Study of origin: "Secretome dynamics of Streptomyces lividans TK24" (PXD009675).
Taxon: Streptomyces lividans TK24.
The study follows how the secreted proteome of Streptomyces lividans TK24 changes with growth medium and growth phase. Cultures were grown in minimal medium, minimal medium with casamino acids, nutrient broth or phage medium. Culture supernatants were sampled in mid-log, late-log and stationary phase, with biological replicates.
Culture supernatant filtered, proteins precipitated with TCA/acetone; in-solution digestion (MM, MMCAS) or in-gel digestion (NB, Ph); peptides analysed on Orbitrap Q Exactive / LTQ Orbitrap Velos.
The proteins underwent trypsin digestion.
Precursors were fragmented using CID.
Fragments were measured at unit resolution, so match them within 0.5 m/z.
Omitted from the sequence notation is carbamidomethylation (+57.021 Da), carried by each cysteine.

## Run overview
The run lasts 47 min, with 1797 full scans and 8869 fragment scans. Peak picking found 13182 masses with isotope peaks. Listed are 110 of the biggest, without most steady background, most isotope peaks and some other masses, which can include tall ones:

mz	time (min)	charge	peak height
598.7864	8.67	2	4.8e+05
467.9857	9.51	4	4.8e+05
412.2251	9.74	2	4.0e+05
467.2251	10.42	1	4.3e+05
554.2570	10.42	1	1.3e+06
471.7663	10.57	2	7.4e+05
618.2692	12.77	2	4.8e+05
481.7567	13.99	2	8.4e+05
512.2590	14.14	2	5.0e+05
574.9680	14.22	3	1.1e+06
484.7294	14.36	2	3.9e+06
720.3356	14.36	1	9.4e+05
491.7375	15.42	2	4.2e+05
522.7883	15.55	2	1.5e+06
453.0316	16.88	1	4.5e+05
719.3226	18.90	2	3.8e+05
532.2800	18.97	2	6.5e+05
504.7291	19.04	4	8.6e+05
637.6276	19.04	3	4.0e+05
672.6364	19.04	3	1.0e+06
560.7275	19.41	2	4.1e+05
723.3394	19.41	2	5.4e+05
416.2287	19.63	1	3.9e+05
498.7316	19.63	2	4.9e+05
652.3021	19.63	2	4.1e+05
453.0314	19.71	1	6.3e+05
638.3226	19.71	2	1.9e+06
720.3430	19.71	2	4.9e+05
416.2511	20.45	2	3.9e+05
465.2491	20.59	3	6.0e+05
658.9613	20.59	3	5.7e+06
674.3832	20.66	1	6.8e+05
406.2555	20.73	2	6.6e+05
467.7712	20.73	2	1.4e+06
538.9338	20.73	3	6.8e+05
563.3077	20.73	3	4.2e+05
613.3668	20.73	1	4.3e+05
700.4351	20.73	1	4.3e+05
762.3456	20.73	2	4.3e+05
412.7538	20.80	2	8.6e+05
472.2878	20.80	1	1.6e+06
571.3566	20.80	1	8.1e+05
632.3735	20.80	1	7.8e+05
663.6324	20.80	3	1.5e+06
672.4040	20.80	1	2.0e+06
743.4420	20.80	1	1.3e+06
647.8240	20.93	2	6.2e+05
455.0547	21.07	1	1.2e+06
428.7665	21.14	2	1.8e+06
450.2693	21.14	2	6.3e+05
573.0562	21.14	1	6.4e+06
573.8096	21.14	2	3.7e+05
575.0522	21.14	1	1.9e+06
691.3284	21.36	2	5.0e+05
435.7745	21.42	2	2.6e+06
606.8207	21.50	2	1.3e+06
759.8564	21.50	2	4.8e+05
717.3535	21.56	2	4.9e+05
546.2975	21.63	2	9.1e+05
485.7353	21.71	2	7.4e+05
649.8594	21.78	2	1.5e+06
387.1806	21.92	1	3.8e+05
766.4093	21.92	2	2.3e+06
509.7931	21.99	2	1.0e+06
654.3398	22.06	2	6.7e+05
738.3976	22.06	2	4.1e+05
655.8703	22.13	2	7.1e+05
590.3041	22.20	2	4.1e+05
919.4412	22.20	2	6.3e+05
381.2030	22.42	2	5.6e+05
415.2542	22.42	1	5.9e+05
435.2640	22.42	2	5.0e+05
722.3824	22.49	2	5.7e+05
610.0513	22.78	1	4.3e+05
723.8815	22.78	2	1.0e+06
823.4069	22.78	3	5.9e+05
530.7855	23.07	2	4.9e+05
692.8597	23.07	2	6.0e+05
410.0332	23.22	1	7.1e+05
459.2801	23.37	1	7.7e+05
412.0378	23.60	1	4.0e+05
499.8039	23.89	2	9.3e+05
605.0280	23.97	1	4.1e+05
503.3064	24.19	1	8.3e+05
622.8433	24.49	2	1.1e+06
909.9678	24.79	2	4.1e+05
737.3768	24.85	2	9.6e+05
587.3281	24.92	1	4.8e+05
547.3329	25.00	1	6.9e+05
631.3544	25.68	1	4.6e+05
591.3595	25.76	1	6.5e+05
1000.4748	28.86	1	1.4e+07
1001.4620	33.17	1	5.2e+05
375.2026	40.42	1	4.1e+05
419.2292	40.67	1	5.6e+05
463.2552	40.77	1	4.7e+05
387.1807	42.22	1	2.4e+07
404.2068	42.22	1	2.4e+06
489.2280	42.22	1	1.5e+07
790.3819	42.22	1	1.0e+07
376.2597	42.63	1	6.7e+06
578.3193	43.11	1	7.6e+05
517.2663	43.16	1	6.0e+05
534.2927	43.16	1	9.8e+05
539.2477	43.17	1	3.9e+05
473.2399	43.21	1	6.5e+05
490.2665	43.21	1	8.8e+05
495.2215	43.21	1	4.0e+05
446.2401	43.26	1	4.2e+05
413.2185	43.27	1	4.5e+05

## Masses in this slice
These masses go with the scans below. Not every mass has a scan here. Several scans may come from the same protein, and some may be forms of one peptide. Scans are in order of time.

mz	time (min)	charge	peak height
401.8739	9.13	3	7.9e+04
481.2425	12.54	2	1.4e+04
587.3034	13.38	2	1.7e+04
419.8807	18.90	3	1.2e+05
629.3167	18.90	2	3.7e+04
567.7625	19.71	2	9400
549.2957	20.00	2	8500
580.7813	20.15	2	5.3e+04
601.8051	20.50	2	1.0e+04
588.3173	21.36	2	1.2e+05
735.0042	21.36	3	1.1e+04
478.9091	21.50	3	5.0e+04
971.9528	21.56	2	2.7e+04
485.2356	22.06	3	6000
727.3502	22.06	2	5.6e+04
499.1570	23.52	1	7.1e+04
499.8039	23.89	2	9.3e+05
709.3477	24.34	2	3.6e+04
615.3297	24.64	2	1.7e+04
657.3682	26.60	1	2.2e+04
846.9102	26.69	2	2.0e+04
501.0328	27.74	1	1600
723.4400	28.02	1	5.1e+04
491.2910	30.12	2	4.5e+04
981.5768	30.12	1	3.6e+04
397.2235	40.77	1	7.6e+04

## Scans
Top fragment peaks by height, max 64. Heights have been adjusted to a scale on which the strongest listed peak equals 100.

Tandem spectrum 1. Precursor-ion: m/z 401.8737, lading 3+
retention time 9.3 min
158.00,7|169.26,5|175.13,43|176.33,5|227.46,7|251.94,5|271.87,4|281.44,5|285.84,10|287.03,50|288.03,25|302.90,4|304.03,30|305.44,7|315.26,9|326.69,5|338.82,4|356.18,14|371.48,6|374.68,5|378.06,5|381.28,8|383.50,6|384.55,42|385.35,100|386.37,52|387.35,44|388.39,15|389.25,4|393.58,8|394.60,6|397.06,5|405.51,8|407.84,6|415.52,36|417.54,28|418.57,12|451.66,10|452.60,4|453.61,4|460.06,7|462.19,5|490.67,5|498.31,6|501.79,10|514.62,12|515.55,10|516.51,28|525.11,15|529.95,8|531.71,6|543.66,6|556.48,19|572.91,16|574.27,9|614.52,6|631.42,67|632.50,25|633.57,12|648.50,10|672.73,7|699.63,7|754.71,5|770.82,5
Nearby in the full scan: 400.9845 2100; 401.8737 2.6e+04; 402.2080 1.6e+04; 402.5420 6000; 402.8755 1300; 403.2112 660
First choice: REETDRLER
Chance of being right: 95%
Runners-up: n/a
Protein: Secreted protein (SLIV_05455, A0ABN4DNC0)
Peak identities: 175.13 (y1); 287.03 (y4(2+)); 304.03 (y2); 385.35 (b6-H2O(2+)); 415.52 (b3); 417.54 (y3); 460.06 (y7(2+)); 498.31 (b4-H2O); 516.51 (b4); 631.42 (b5); 632.50 (b5 13C)

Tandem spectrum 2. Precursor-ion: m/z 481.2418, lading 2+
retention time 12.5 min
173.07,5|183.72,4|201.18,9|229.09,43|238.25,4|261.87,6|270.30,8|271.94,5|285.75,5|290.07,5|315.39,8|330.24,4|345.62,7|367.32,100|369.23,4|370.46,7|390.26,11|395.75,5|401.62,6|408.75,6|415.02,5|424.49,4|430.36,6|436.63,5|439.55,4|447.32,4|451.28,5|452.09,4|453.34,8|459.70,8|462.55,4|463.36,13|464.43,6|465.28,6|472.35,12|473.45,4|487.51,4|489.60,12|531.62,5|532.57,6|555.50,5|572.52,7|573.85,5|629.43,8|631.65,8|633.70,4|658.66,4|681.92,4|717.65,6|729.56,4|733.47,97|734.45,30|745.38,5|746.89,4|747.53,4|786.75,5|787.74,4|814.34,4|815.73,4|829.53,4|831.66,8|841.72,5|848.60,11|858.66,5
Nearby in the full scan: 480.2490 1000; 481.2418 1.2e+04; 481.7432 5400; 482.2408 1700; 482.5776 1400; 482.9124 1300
First choice: IDPM[Oxidation]VQSR
Chance of being right: 98%
Runners-up: n/a
Protein: Ser/Thr protein kinase (SLIV_07045, A0ABN4DMB7)
Peak identities: 201.18 (a2); 229.09 (b2); 367.32 (y6(2+)); 390.26 (y3); 489.60 (y4); 733.47 (y6); 734.45 (y6 13C); 848.60 (y7)

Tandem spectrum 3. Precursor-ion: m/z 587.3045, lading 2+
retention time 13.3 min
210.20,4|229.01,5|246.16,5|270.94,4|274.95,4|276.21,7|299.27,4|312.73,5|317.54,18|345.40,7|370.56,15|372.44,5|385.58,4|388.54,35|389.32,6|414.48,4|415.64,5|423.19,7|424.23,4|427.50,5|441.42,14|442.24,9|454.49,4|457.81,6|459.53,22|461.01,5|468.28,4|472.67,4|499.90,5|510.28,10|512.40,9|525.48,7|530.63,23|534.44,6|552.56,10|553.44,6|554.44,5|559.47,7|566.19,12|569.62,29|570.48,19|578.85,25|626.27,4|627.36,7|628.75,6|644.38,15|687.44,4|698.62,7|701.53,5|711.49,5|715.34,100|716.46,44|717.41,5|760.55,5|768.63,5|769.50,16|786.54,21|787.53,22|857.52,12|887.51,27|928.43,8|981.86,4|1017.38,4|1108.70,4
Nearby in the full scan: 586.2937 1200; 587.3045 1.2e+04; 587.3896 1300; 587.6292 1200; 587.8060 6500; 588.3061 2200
First choice: SAQTAANAAAAAR
Chance of being right: 99%
Runners-up: n/a
Protein: Secreted protein (SLIV_05455, A0ABN4DNC0)
Peak identities: 246.16 (y2); 299.27 (y3-H2O); 317.54 (y3); 388.54 (y4 or b4); 441.42 (b5-H2O or y5-H2O); 459.53 (y5 or b5); 512.40 (b6-H2O); 530.63 (y6 or b6); 644.38 (b7 or y7); 687.44 (a8); 715.34 (y8 or b8); 769.50 (b9-NH3 or y9-NH3); 786.54 (y9 or b9); 857.52 (b10); 887.51 (y10); 928.43 (b11)

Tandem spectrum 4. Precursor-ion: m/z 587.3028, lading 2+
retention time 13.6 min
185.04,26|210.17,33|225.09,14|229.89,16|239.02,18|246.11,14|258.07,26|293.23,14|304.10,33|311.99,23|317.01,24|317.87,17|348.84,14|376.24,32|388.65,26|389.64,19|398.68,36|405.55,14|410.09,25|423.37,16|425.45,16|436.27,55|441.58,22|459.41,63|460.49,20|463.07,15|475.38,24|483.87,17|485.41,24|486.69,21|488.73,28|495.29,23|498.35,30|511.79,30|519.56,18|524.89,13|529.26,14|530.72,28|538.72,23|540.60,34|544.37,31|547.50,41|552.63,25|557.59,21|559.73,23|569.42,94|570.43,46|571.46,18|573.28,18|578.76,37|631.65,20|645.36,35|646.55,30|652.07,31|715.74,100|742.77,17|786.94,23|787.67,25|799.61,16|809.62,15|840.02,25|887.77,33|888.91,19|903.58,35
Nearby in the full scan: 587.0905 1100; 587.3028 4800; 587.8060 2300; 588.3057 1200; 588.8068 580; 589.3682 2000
First choice: SAQTAANAAAAAR
Chance of being right: 95%
Runners-up: n/a
Protein: Secreted protein (SLIV_05455, A0ABN4DNC0)
Peak identities: 388.65 (y4 or b4); 441.58 (b5-H2O or y5-H2O); 459.41 (b5 or y5); 530.72 (y6 or b6); 578.76 (parent-H2O(2+)); 715.74 (y8); 887.77 (y10); 888.91 (y10 13C)

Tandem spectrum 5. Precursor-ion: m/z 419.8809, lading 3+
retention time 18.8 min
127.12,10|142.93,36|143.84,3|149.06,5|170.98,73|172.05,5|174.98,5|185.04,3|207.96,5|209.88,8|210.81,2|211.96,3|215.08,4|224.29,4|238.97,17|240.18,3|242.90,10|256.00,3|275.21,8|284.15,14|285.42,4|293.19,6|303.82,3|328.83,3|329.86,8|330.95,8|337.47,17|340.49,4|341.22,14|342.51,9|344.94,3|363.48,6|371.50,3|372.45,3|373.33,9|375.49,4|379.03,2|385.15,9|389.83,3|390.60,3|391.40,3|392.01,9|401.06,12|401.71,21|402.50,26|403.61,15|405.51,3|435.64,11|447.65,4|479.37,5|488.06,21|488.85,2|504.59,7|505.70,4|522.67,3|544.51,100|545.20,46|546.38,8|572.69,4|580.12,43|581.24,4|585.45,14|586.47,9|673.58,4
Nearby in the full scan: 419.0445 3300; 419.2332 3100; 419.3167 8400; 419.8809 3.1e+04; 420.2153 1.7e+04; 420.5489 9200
First choice: VALEGDTHM[Oxidation]LR
Chance of being right: 95%
Runners-up: n/a
Protein: Secreted protein (SLIV_05455, A0ABN4DNC0)
Peak identities: 142.93 (a2 or b3(2+)); 170.98 (b2); 284.15 (b3); 337.47 (y5(2+)); 488.06 (y8(2+)); 544.51 (y9(2+)); 580.12 (y10(2+)); 585.45 (b6)

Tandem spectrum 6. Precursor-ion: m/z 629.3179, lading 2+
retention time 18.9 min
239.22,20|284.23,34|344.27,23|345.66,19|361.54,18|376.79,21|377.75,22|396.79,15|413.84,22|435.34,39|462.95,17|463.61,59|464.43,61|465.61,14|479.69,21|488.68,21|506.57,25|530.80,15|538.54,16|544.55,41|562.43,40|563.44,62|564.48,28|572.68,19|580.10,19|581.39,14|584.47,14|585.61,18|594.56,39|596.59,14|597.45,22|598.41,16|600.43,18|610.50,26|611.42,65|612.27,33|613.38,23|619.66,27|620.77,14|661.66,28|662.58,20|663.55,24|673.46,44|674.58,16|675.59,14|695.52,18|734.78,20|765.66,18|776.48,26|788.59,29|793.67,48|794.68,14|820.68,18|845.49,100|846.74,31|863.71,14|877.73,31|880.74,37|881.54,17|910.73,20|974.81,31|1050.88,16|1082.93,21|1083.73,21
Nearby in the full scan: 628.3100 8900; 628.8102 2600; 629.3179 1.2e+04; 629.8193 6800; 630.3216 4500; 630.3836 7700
Same neutral mass as scan 5, in a different charge state and at about the same time. Shared peaks include that scan's b3, y9(2+) and y10(2+).
First choice: VALEGDTHM[Oxidation]LR
Chance of being right: 99%
Runners-up: n/a
Protein: Secreted protein (SLIV_05455, A0ABN4DNC0)
Peak identities: 284.23 (b3); 435.34 (y3); 544.55 (y9(2+)); 580.10 (y10(2+)); 673.46 (y5); 674.58 (y5 13C); 788.59 (y6); 845.49 (y7)

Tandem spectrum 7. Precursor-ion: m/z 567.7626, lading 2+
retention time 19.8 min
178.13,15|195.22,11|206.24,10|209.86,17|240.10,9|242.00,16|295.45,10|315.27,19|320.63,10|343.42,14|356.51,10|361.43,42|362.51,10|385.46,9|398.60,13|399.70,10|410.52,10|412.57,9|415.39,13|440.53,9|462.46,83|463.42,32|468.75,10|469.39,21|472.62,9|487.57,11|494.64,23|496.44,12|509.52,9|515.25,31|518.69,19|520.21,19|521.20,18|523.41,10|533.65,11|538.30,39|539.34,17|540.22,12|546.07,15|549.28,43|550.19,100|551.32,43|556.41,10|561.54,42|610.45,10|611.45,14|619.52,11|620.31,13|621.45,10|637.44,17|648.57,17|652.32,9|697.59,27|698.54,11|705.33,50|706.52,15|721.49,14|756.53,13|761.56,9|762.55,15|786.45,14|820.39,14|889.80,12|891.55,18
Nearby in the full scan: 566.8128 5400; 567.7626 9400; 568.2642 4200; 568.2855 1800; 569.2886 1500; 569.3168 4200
First choice: ENADGSVTWR
Chance of being right: 99%
Runners-up: n/a
Protein: Secreted protein (SLIV_05455, A0ABN4DNC0)
Peak identities: 315.27 (b3); 343.42 (y2-H2O); 361.43 (y2); 362.51 (y2 13C); 462.46 (y3); 463.42 (y3 13C); 469.39 (b5-H2O); 556.41 (b6-H2O); 561.54 (y4); 648.57 (y5); 756.53 (b8-H2O); 891.55 (y8)

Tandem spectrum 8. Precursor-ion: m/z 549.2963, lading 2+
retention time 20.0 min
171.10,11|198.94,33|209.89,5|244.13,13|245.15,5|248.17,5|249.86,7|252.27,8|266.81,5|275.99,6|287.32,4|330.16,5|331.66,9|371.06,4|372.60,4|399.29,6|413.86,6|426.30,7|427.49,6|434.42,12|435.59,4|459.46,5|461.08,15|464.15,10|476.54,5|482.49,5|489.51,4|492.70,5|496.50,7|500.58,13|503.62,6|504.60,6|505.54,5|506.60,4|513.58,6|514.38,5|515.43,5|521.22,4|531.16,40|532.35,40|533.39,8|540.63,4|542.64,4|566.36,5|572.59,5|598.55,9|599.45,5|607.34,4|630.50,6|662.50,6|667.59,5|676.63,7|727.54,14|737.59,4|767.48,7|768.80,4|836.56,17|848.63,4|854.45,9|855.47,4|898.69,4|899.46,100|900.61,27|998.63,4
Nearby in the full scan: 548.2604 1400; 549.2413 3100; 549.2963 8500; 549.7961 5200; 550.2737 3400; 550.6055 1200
First choice: VVGDEGPLSPK
Chance of being right: 99%
Runners-up: n/a
Protein: Secreted protein (SLIV_05455, A0ABN4DNC0)
Peak identities: 171.10 (a2); 198.94 (b2); 244.13 (y2); 426.30 (y4-H2O); 598.55 (y6); 599.45 (y6 13C); 727.54 (y7); 767.48 (b8); 836.56 (b9-H2O); 854.45 (b9); 855.47 (b9 13C); 899.46 (y9); 900.61 (y9 13C); 998.63 (y10)

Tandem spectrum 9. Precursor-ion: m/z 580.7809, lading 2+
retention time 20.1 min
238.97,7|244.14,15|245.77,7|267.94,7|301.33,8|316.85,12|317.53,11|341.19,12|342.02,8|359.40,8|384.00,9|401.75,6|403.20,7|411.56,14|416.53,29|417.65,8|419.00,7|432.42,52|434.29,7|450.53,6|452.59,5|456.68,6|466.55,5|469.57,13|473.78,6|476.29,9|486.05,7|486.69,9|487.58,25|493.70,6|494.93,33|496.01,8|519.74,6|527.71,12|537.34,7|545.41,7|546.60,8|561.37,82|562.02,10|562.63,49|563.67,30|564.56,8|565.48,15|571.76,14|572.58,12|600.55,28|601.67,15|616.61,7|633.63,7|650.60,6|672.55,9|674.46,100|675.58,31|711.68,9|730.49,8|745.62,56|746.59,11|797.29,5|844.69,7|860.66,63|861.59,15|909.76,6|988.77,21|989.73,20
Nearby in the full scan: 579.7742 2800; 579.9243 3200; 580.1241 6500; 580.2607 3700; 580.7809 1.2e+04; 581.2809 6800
First choice: TAQDALEDAAR
Chance of being right: 99%
Runners-up: n/a
Protein: Secreted protein (SLIV_05455, A0ABN4DNC0)
Peak identities: 301.33 (b3); 317.53 (y3); 416.53 (b4); 417.65 (b4 13C); 432.42 (y4); 469.57 (b5-H2O); 487.58 (b5); 494.93 (y9(2+)); 561.37 (y5); 600.55 (b6); 674.46 (y6); 675.58 (y6 13C); 711.68 (b7-H2O); 745.62 (y7); 746.59 (y7 13C); 844.69 (b8); 860.66 (y8); 861.59 (y8 13C); 988.77 (y9)

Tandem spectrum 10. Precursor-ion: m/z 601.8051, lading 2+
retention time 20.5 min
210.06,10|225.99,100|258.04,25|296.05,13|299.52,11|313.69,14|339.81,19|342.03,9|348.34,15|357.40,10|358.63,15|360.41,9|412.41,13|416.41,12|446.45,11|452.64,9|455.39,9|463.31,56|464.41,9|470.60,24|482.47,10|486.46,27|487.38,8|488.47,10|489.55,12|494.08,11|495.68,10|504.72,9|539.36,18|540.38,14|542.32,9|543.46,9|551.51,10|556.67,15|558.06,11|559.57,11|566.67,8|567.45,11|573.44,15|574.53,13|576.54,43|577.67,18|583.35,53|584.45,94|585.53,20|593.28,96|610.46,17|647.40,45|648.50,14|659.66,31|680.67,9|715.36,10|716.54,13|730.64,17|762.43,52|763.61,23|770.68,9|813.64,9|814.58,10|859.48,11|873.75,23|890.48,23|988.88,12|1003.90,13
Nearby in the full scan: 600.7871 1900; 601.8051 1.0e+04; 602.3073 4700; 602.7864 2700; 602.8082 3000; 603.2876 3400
First choice: QAIQDALDNSK
Chance of being right: 99%
Runners-up: n/a
Protein: Secreted protein (SLIV_05455, A0ABN4DNC0)
Peak identities: 348.34 (y3); 463.31 (y4); 464.41 (y4 13C); 539.36 (b5-NH3); 576.54 (y5); 577.67 (y5 13C); 593.28 (parent-H2O(2+)); 647.40 (y6); 648.50 (y6 13C); 762.43 (y7); 763.61 (y7 13C); 890.48 (y8)

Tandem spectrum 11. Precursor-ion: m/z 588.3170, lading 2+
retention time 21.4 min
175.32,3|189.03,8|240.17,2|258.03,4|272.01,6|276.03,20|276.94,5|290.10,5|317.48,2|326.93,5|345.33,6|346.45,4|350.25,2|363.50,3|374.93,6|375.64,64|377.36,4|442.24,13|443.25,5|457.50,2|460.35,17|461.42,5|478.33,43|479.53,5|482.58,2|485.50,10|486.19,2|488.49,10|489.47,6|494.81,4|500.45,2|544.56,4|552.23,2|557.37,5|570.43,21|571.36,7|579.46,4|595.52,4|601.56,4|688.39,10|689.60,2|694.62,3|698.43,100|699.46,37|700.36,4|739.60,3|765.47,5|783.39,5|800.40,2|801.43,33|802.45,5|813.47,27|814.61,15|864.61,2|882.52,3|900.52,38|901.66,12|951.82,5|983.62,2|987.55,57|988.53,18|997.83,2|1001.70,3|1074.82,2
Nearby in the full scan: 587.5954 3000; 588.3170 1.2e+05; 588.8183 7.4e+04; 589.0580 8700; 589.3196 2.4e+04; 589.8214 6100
First choice: TSSSDPLIVTR
Chance of being right: 99%
Runners-up: n/a
Protein: Ser/Thr protein kinase (SLIV_07045, A0ABN4DMB7)
Peak identities: 175.32 (y1); 189.03 (b2); 276.03 (b3 or y2); 460.35 (b5-H2O); 461.42 (b5-H2O 13C); 478.33 (b5); 479.53 (b5 13C); 485.50 (y9-H2O(2+)); 488.49 (y4); 557.37 (b6-H2O); 688.39 (b7); 698.43 (y6); 699.46 (y6 13C); 783.39 (b8-H2O); 801.43 (b8); 802.45 (b8 13C); 813.47 (y7); 814.61 (y7 13C); 900.52 (y8); 901.66 (y8 13C); 983.62 (b10-H2O); 987.55 (y9); 988.53 (y9 13C); 1001.70 (b10)

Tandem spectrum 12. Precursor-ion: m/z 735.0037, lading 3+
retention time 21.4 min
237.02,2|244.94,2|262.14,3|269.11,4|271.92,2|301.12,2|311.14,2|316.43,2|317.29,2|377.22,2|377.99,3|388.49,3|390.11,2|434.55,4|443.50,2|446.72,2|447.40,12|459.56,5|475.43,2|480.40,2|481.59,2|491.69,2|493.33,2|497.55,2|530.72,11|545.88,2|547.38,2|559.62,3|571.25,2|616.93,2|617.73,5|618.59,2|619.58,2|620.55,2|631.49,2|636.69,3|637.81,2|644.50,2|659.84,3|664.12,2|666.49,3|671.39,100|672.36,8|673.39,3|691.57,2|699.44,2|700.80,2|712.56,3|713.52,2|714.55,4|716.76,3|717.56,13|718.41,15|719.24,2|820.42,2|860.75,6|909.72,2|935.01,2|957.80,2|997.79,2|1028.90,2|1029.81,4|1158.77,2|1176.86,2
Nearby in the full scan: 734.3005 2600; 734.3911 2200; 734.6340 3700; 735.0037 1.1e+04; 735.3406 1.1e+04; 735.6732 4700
First choice: ASAEEARQNAEDAENSAAAAAR
Chance of being right: 90%
Runners-up: n/a
Protein: Secreted protein (SLIV_05455, A0ABN4DNC0)
Peak identities: 388.49 (y4); 459.56 (y5); 530.72 (y6); 559.62 (b6); 617.73 (y7); 618.59 (y7 13C); 860.75 (y9); 957.80 (b9); 1158.77 (y12-NH3)

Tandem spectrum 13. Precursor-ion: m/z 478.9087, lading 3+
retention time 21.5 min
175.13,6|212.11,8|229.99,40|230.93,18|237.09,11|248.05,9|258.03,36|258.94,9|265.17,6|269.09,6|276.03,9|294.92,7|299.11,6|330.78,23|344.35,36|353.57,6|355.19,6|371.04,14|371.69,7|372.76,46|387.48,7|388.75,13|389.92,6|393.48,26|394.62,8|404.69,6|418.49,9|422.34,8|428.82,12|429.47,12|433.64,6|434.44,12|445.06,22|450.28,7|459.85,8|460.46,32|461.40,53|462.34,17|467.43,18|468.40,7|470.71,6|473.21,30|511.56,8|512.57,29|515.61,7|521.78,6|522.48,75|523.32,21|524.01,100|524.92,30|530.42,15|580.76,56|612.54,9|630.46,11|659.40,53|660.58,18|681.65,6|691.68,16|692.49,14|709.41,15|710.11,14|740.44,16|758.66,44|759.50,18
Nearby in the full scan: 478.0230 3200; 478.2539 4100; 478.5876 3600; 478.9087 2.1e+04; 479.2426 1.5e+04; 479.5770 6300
First choice: QFIGTTQHEFAR
Chance of being right: 99%
Runners-up: n/a
Protein: Secreted protein (SLIV_05455, A0ABN4DNC0)
Peak identities: 175.13 (y1); 393.48 (y3); 445.06 (y7(2+)); 473.21 (parent-H2O(3+)); 522.48 (y4); 523.32 (y4 13C); 524.01 (y9(2+)); 530.42 (b5-NH3); 580.76 (y10(2+)); 659.40 (y5); 660.58 (y5 13C)

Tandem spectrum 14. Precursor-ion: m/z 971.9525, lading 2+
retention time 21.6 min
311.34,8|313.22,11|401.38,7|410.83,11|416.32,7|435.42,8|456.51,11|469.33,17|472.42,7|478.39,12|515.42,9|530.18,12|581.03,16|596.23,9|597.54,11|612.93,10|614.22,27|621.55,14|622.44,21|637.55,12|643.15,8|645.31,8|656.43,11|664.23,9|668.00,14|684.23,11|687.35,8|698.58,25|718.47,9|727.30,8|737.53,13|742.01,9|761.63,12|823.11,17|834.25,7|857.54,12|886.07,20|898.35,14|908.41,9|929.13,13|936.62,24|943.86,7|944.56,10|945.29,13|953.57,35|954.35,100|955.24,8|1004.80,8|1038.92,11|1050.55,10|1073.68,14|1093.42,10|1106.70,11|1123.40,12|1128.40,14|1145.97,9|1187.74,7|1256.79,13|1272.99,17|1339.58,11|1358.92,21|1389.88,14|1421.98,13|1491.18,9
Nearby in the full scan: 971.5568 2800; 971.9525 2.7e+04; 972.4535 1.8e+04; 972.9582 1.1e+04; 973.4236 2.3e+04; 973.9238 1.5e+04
First choice: no peptide assigned

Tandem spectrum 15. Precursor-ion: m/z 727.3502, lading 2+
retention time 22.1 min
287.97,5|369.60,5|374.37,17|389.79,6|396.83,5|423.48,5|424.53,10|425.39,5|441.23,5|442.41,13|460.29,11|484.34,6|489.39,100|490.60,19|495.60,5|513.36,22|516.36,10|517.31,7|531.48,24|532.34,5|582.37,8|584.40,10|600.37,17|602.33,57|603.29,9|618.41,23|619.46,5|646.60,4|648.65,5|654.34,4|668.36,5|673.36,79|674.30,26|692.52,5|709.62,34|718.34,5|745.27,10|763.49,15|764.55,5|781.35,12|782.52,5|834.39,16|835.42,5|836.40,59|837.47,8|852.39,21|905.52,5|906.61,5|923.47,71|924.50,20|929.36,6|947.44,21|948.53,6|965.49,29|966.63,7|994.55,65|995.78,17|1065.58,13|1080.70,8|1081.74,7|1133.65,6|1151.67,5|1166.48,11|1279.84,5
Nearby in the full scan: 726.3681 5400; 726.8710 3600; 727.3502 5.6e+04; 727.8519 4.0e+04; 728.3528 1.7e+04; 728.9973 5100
First choice: SAETAASYALDAQR
Chance of being right: 99%
Runners-up: n/a
Protein: Secreted protein (SLIV_05455, A0ABN4DNC0)
Peak identities: 374.37 (y3); 460.29 (b5); 489.39 (y4); 513.36 (b6-H2O); 584.40 (y5-H2O); 600.37 (b7-H2O); 602.33 (y5); 603.29 (y5 13C); 618.41 (b7); 619.46 (b7 13C); 673.36 (y6); 674.30 (y6 13C); 718.34 (parent-H2O(2+)); 781.35 (b8); 782.52 (b8 13C); 834.39 (b9-H2O); 836.40 (y7); 837.47 (y7 13C); 852.39 (b9); 905.52 (y8-H2O); 923.47 (y8); 924.50 (y8 13C); 947.44 (b10-H2O); 948.53 (b10-H2O 13C); 965.49 (b10); 966.63 (b10 13C); 994.55 (y9); 1065.58 (y10); 1133.65 (b12-H2O); 1151.67 (b12); 1166.48 (y11)

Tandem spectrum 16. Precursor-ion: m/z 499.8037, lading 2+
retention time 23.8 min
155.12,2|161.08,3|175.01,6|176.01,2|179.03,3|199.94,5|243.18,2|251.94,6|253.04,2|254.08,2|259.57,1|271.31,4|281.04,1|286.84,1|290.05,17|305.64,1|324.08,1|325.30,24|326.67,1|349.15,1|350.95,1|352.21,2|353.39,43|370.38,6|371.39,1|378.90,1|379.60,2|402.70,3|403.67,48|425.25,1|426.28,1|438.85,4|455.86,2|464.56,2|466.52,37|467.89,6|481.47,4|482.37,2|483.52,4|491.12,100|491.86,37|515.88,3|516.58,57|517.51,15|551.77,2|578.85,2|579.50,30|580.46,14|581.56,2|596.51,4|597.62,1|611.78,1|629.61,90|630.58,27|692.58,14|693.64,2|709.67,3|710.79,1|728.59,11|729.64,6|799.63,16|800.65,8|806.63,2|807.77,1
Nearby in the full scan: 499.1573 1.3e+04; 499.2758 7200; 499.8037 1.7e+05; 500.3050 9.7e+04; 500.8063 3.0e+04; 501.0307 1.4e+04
First choice: QAAVLLLDR
Chance of being right: 99%
Runners-up: n/a
Protein: Secreted protein (SLIV_05455, A0ABN4DNC0)
Peak identities: 243.18 (a3); 271.31 (b3); 290.05 (y2); 352.21 (b4-H2O); 353.39 (b4-NH3); 370.38 (b4); 371.39 (b4 13C); 403.67 (y3); 483.52 (b5); 491.12 (parent-H2O(2+)); 516.58 (y4); 517.51 (y4 13C); 579.50 (b6-NH3); 580.46 (b6-NH3 13C); 596.51 (b6); 597.62 (b6 13C); 629.61 (y5); 630.58 (y5 13C); 692.58 (b7-NH3); 693.64 (b7-NH3 13C); 709.67 (b7); 710.79 (b7 13C); 728.59 (y6); 729.64 (y6 13C); 799.63 (y7); 800.65 (y7 13C); 806.63 (b8-H2O)

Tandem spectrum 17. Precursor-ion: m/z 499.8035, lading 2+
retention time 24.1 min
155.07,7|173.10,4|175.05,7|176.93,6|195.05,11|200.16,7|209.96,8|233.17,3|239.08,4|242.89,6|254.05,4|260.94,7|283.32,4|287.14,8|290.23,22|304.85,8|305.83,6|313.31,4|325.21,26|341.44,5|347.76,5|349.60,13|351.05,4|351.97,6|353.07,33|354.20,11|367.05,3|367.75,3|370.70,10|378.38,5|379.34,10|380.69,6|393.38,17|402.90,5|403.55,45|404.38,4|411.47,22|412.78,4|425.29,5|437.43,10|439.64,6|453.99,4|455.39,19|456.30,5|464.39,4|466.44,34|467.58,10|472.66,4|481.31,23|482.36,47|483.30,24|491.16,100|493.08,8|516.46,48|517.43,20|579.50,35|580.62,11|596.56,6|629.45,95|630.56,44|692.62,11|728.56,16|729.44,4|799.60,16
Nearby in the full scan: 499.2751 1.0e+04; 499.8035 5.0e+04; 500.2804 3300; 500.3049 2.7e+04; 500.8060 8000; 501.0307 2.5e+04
Same precursor as scan 16 and at about the same time. The peaks in common include that scan's b6, y2, y4, y5, y6 and y7.
First choice: QAAVLLLDR
Chance of being right: 99%
Runners-up: n/a
Protein: Secreted protein (SLIV_05455, A0ABN4DNC0)
Peak identities: 175.05 (y1); 200.16 (b2); 290.23 (y2); 455.39 (a5); 491.16 (parent-H2O(2+)); 516.46 (y4); 517.43 (y4 13C); 596.56 (b6); 629.45 (y5); 630.56 (y5 13C); 728.56 (y6); 729.44 (y6 13C); 799.60 (y7)

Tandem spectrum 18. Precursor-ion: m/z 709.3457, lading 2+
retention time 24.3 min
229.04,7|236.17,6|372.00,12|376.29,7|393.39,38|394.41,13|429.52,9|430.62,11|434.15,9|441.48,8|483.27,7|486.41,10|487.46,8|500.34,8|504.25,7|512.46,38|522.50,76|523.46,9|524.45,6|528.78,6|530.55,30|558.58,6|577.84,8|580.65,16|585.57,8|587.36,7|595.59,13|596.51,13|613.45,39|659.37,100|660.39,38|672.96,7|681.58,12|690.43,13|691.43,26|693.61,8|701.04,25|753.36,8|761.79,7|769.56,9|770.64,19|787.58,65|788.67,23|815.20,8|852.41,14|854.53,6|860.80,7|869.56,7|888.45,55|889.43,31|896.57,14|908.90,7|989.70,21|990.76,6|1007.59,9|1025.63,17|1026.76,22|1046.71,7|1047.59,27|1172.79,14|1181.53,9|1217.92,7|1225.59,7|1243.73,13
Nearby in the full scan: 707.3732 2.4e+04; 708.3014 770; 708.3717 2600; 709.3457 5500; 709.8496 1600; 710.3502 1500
Relative to scan 13, this peptide measures about 17.03 Da lighter. Recurring here: scan 13's y3, y4, y5 and y10(2+).
First choice: [Gln->pyro-Glu]-QFIGTTQHEFAR
Chance of being right: 99%
Runners-up: n/a
Protein: Secreted protein (SLIV_05455, A0ABN4DNC0)
Peak identities: 376.29 (y3-NH3); 393.39 (y3); 394.41 (y3 13C); 429.52 (b4); 512.46 (b5-H2O); 522.50 (y4); 523.46 (y4 13C); 530.55 (b5); 580.65 (y10(2+)); 659.37 (y5); 660.39 (y5 13C); 769.56 (y6-H2O); 787.58 (y6); 788.67 (y6 13C); 888.45 (y7); 889.43 (y7 13C); 896.57 (b8); 989.70 (y8); 990.76 (y8 13C); 1007.59 (b9-H2O); 1025.63 (b9); 1046.71 (y9); 1172.79 (b10); 1225.59 (b11-H2O); 1243.73 (b11)

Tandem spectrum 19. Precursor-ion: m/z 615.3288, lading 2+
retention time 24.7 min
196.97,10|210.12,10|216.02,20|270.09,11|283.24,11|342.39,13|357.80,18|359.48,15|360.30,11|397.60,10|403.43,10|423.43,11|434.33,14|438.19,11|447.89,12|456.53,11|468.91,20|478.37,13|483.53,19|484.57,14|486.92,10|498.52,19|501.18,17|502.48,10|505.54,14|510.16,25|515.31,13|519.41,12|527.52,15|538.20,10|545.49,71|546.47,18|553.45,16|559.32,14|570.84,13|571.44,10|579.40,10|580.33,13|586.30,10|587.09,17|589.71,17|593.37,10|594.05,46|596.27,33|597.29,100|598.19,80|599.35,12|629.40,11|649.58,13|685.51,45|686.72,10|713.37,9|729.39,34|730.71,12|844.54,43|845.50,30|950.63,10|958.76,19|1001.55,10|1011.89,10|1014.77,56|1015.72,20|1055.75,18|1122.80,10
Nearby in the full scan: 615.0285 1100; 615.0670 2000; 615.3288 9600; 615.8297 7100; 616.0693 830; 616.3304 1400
First choice: SQGLDLAGELAR
Chance of being right: 99%
Runners-up: n/a
Protein: Endonuclease/exonuclease/phosphatase domain-containing protein (SLIV_07255, A0ABN4DNG4)
Peak identities: 342.39 (y3-NH3); 359.48 (y3); 501.18 (b5); 527.52 (y5-H2O); 545.49 (y5); 546.47 (y5 13C); 685.51 (b7); 729.39 (y7); 844.54 (y8); 845.50 (y8 13C); 1014.77 (y10); 1015.72 (y10 13C); 1055.75 (b11)

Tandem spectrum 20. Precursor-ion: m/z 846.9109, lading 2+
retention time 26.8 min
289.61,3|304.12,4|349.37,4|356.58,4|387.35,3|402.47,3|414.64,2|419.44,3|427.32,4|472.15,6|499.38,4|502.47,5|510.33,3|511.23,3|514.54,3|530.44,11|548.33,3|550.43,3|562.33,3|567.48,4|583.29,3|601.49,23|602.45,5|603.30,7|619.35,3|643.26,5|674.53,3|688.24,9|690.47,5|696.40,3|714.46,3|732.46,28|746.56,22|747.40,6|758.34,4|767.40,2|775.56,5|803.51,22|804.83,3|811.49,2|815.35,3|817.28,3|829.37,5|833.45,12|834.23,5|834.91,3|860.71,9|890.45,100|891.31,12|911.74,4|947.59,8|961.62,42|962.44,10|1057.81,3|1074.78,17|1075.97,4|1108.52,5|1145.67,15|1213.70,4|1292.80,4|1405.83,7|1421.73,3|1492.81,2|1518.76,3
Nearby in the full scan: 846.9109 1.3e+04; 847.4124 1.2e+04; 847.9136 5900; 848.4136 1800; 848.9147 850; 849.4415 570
First choice: EAAEFALAGSDEDVLR
Chance of being right: 99%
Runners-up: n/a
Protein: Secreted protein (SLIV_05455, A0ABN4DNC0)
Peak identities: 387.35 (y3); 502.47 (y4); 530.44 (b5-H2O); 548.33 (b5); 601.49 (b6-H2O); 602.45 (b6-H2O 13C); 619.35 (b6); 714.46 (b7-H2O); 732.46 (b7); 746.56 (y6); 747.40 (y6 13C); 775.56 (a8); 803.51 (b8); 833.45 (y7); 860.71 (b9); 890.45 (y8); 891.31 (y8 13C); 947.59 (b10); 961.62 (y9); 962.44 (y9 13C); 1074.78 (y10); 1075.97 (y10 13C); 1145.67 (y11); 1292.80 (y12); 1405.83 (b14); 1421.73 (y13); 1492.81 (y14); 1518.76 (b15)

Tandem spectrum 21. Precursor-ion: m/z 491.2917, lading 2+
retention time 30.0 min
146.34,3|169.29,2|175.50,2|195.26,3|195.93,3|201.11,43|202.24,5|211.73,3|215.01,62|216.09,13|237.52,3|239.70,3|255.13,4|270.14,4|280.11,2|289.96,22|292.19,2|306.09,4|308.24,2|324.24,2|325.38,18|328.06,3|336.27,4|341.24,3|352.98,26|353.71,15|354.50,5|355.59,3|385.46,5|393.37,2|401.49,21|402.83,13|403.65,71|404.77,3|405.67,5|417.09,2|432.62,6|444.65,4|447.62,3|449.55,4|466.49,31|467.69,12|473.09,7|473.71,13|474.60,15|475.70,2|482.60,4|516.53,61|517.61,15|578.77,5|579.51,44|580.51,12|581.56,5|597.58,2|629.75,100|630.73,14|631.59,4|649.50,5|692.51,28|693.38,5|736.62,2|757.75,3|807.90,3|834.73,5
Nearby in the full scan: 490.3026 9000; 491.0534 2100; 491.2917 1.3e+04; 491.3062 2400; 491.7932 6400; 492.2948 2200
Relative to scan 17, the neutral mass is about 17.02 Da lighter. Recurring here: that scan's y4 and y5. Moved by the same mass: that scan's b6 to 579.51.
First choice: [Gln->pyro-Glu]-QAAVLLLDR
Chance of being right: 85%
Runners-up: n/a
Protein: Secreted protein (SLIV_05455, A0ABN4DNC0)
Peak identities: 325.38 (a4); 336.27 (b4-NH3); 403.65 (y3); 404.77 (y3 13C); 466.49 (b5); 516.53 (y4); 517.61 (y4 13C); 579.51 (b6); 580.51 (b6 13C); 629.75 (y5); 630.73 (y5 13C); 692.51 (b7); 693.38 (b7 13C)

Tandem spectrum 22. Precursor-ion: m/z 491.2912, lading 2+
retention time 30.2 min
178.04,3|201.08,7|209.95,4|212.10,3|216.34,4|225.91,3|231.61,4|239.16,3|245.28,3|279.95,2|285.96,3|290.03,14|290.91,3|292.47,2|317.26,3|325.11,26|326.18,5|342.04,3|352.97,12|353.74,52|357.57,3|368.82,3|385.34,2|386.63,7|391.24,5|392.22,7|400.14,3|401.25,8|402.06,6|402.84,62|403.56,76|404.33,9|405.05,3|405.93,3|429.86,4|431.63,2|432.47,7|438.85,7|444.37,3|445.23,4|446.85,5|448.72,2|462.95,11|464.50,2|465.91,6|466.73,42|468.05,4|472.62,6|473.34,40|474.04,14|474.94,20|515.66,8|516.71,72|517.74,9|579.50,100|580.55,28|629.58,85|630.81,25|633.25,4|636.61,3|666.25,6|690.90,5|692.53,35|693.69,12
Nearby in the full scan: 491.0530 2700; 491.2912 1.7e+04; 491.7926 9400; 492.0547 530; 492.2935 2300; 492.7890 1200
Same precursor as scan 21 and at about the same time. Recurring here: that scan's b6, b7, y3, y4 and y5.
First choice: [Gln->pyro-Glu]-QAAVLLLDR
Chance of being right: 80%
Runners-up: n/a
Protein: Secreted protein (SLIV_05455, A0ABN4DNC0), if the peptide is right
Peak identities: 290.03 (y2); 385.34 (y3-H2O); 403.56 (y3); 516.71 (y4); 517.74 (y4 13C); 579.50 (b6); 580.55 (b6 13C); 629.58 (y5); 692.53 (b7); 693.69 (b7 13C)

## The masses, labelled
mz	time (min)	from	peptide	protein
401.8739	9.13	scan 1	REETDRLER	Secreted protein (A0ABN4DNC0)
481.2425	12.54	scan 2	IDPM[Oxidation]VQSR	Ser/Thr protein kinase (A0ABN4DMB7)
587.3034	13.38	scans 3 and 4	SAQTAANAAAAAR	Secreted protein (A0ABN4DNC0)
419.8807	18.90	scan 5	VALEGDTHM[Oxidation]LR	Secreted protein (A0ABN4DNC0)
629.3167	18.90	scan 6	VALEGDTHM[Oxidation]LR	Secreted protein (A0ABN4DNC0)
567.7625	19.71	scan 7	ENADGSVTWR	Secreted protein (A0ABN4DNC0)
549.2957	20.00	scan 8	VVGDEGPLSPK	Secreted protein (A0ABN4DNC0)
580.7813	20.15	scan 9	TAQDALEDAAR	Secreted protein (A0ABN4DNC0)
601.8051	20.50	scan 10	QAIQDALDNSK	Secreted protein (A0ABN4DNC0)
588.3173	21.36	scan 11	TSSSDPLIVTR	Ser/Thr protein kinase (A0ABN4DMB7)
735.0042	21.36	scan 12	ASAEEARQNAEDAENSAAAAAR	Secreted protein (A0ABN4DNC0)
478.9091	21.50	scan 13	QFIGTTQHEFAR	Secreted protein (A0ABN4DNC0)
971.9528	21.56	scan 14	not assigned	-
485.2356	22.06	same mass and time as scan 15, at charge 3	SAETAASYALDAQR	Secreted protein (A0ABN4DNC0)
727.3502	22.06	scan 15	SAETAASYALDAQR	Secreted protein (A0ABN4DNC0)
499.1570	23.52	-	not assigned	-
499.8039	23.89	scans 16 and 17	QAAVLLLDR	Secreted protein (A0ABN4DNC0)
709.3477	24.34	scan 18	[Gln->pyro-Glu]-QFIGTTQHEFAR	Secreted protein (A0ABN4DNC0)
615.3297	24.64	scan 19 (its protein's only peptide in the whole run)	SQGLDLAGELAR	Endonuclease/exonuclease/phosphatase domain-containing protein (A0ABN4DNG4) (rests on one peptide)
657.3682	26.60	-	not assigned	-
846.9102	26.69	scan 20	EAAEFALAGSDEDVLR	Secreted protein (A0ABN4DNC0)
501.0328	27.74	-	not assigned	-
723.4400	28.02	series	likely an ethoxylated polymer, in a series with steps of C2H4O	-
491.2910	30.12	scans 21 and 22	[Gln->pyro-Glu]-QAAVLLLDR	Secreted protein (A0ABN4DNC0)
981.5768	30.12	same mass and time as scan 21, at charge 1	[Gln->pyro-Glu]-QAAVLLLDR	Secreted protein (A0ABN4DNC0)
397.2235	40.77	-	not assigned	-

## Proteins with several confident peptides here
- Scans 1, 3, 4, 5, 6, 7, 8, 9, 10, 12, 13, 15, 16, 17, 18, 20 and 21: 12 peptides of Secreted protein (SLIV_05455, A0ABN4DNC0). These scans cover residues 565-573, 613-621, 628-643, 774-796, 818-828, 859-893, 909-922, 959-969, 1106-1115 and 1150-1160 of its 1172 residues. Scan 22 may belong here too.
- Scans 2 and 11: 2 peptides of Ser/Thr protein kinase (SLIV_07045, A0ABN4DMB7). These scans cover residues 544-562 of its 1261 residues.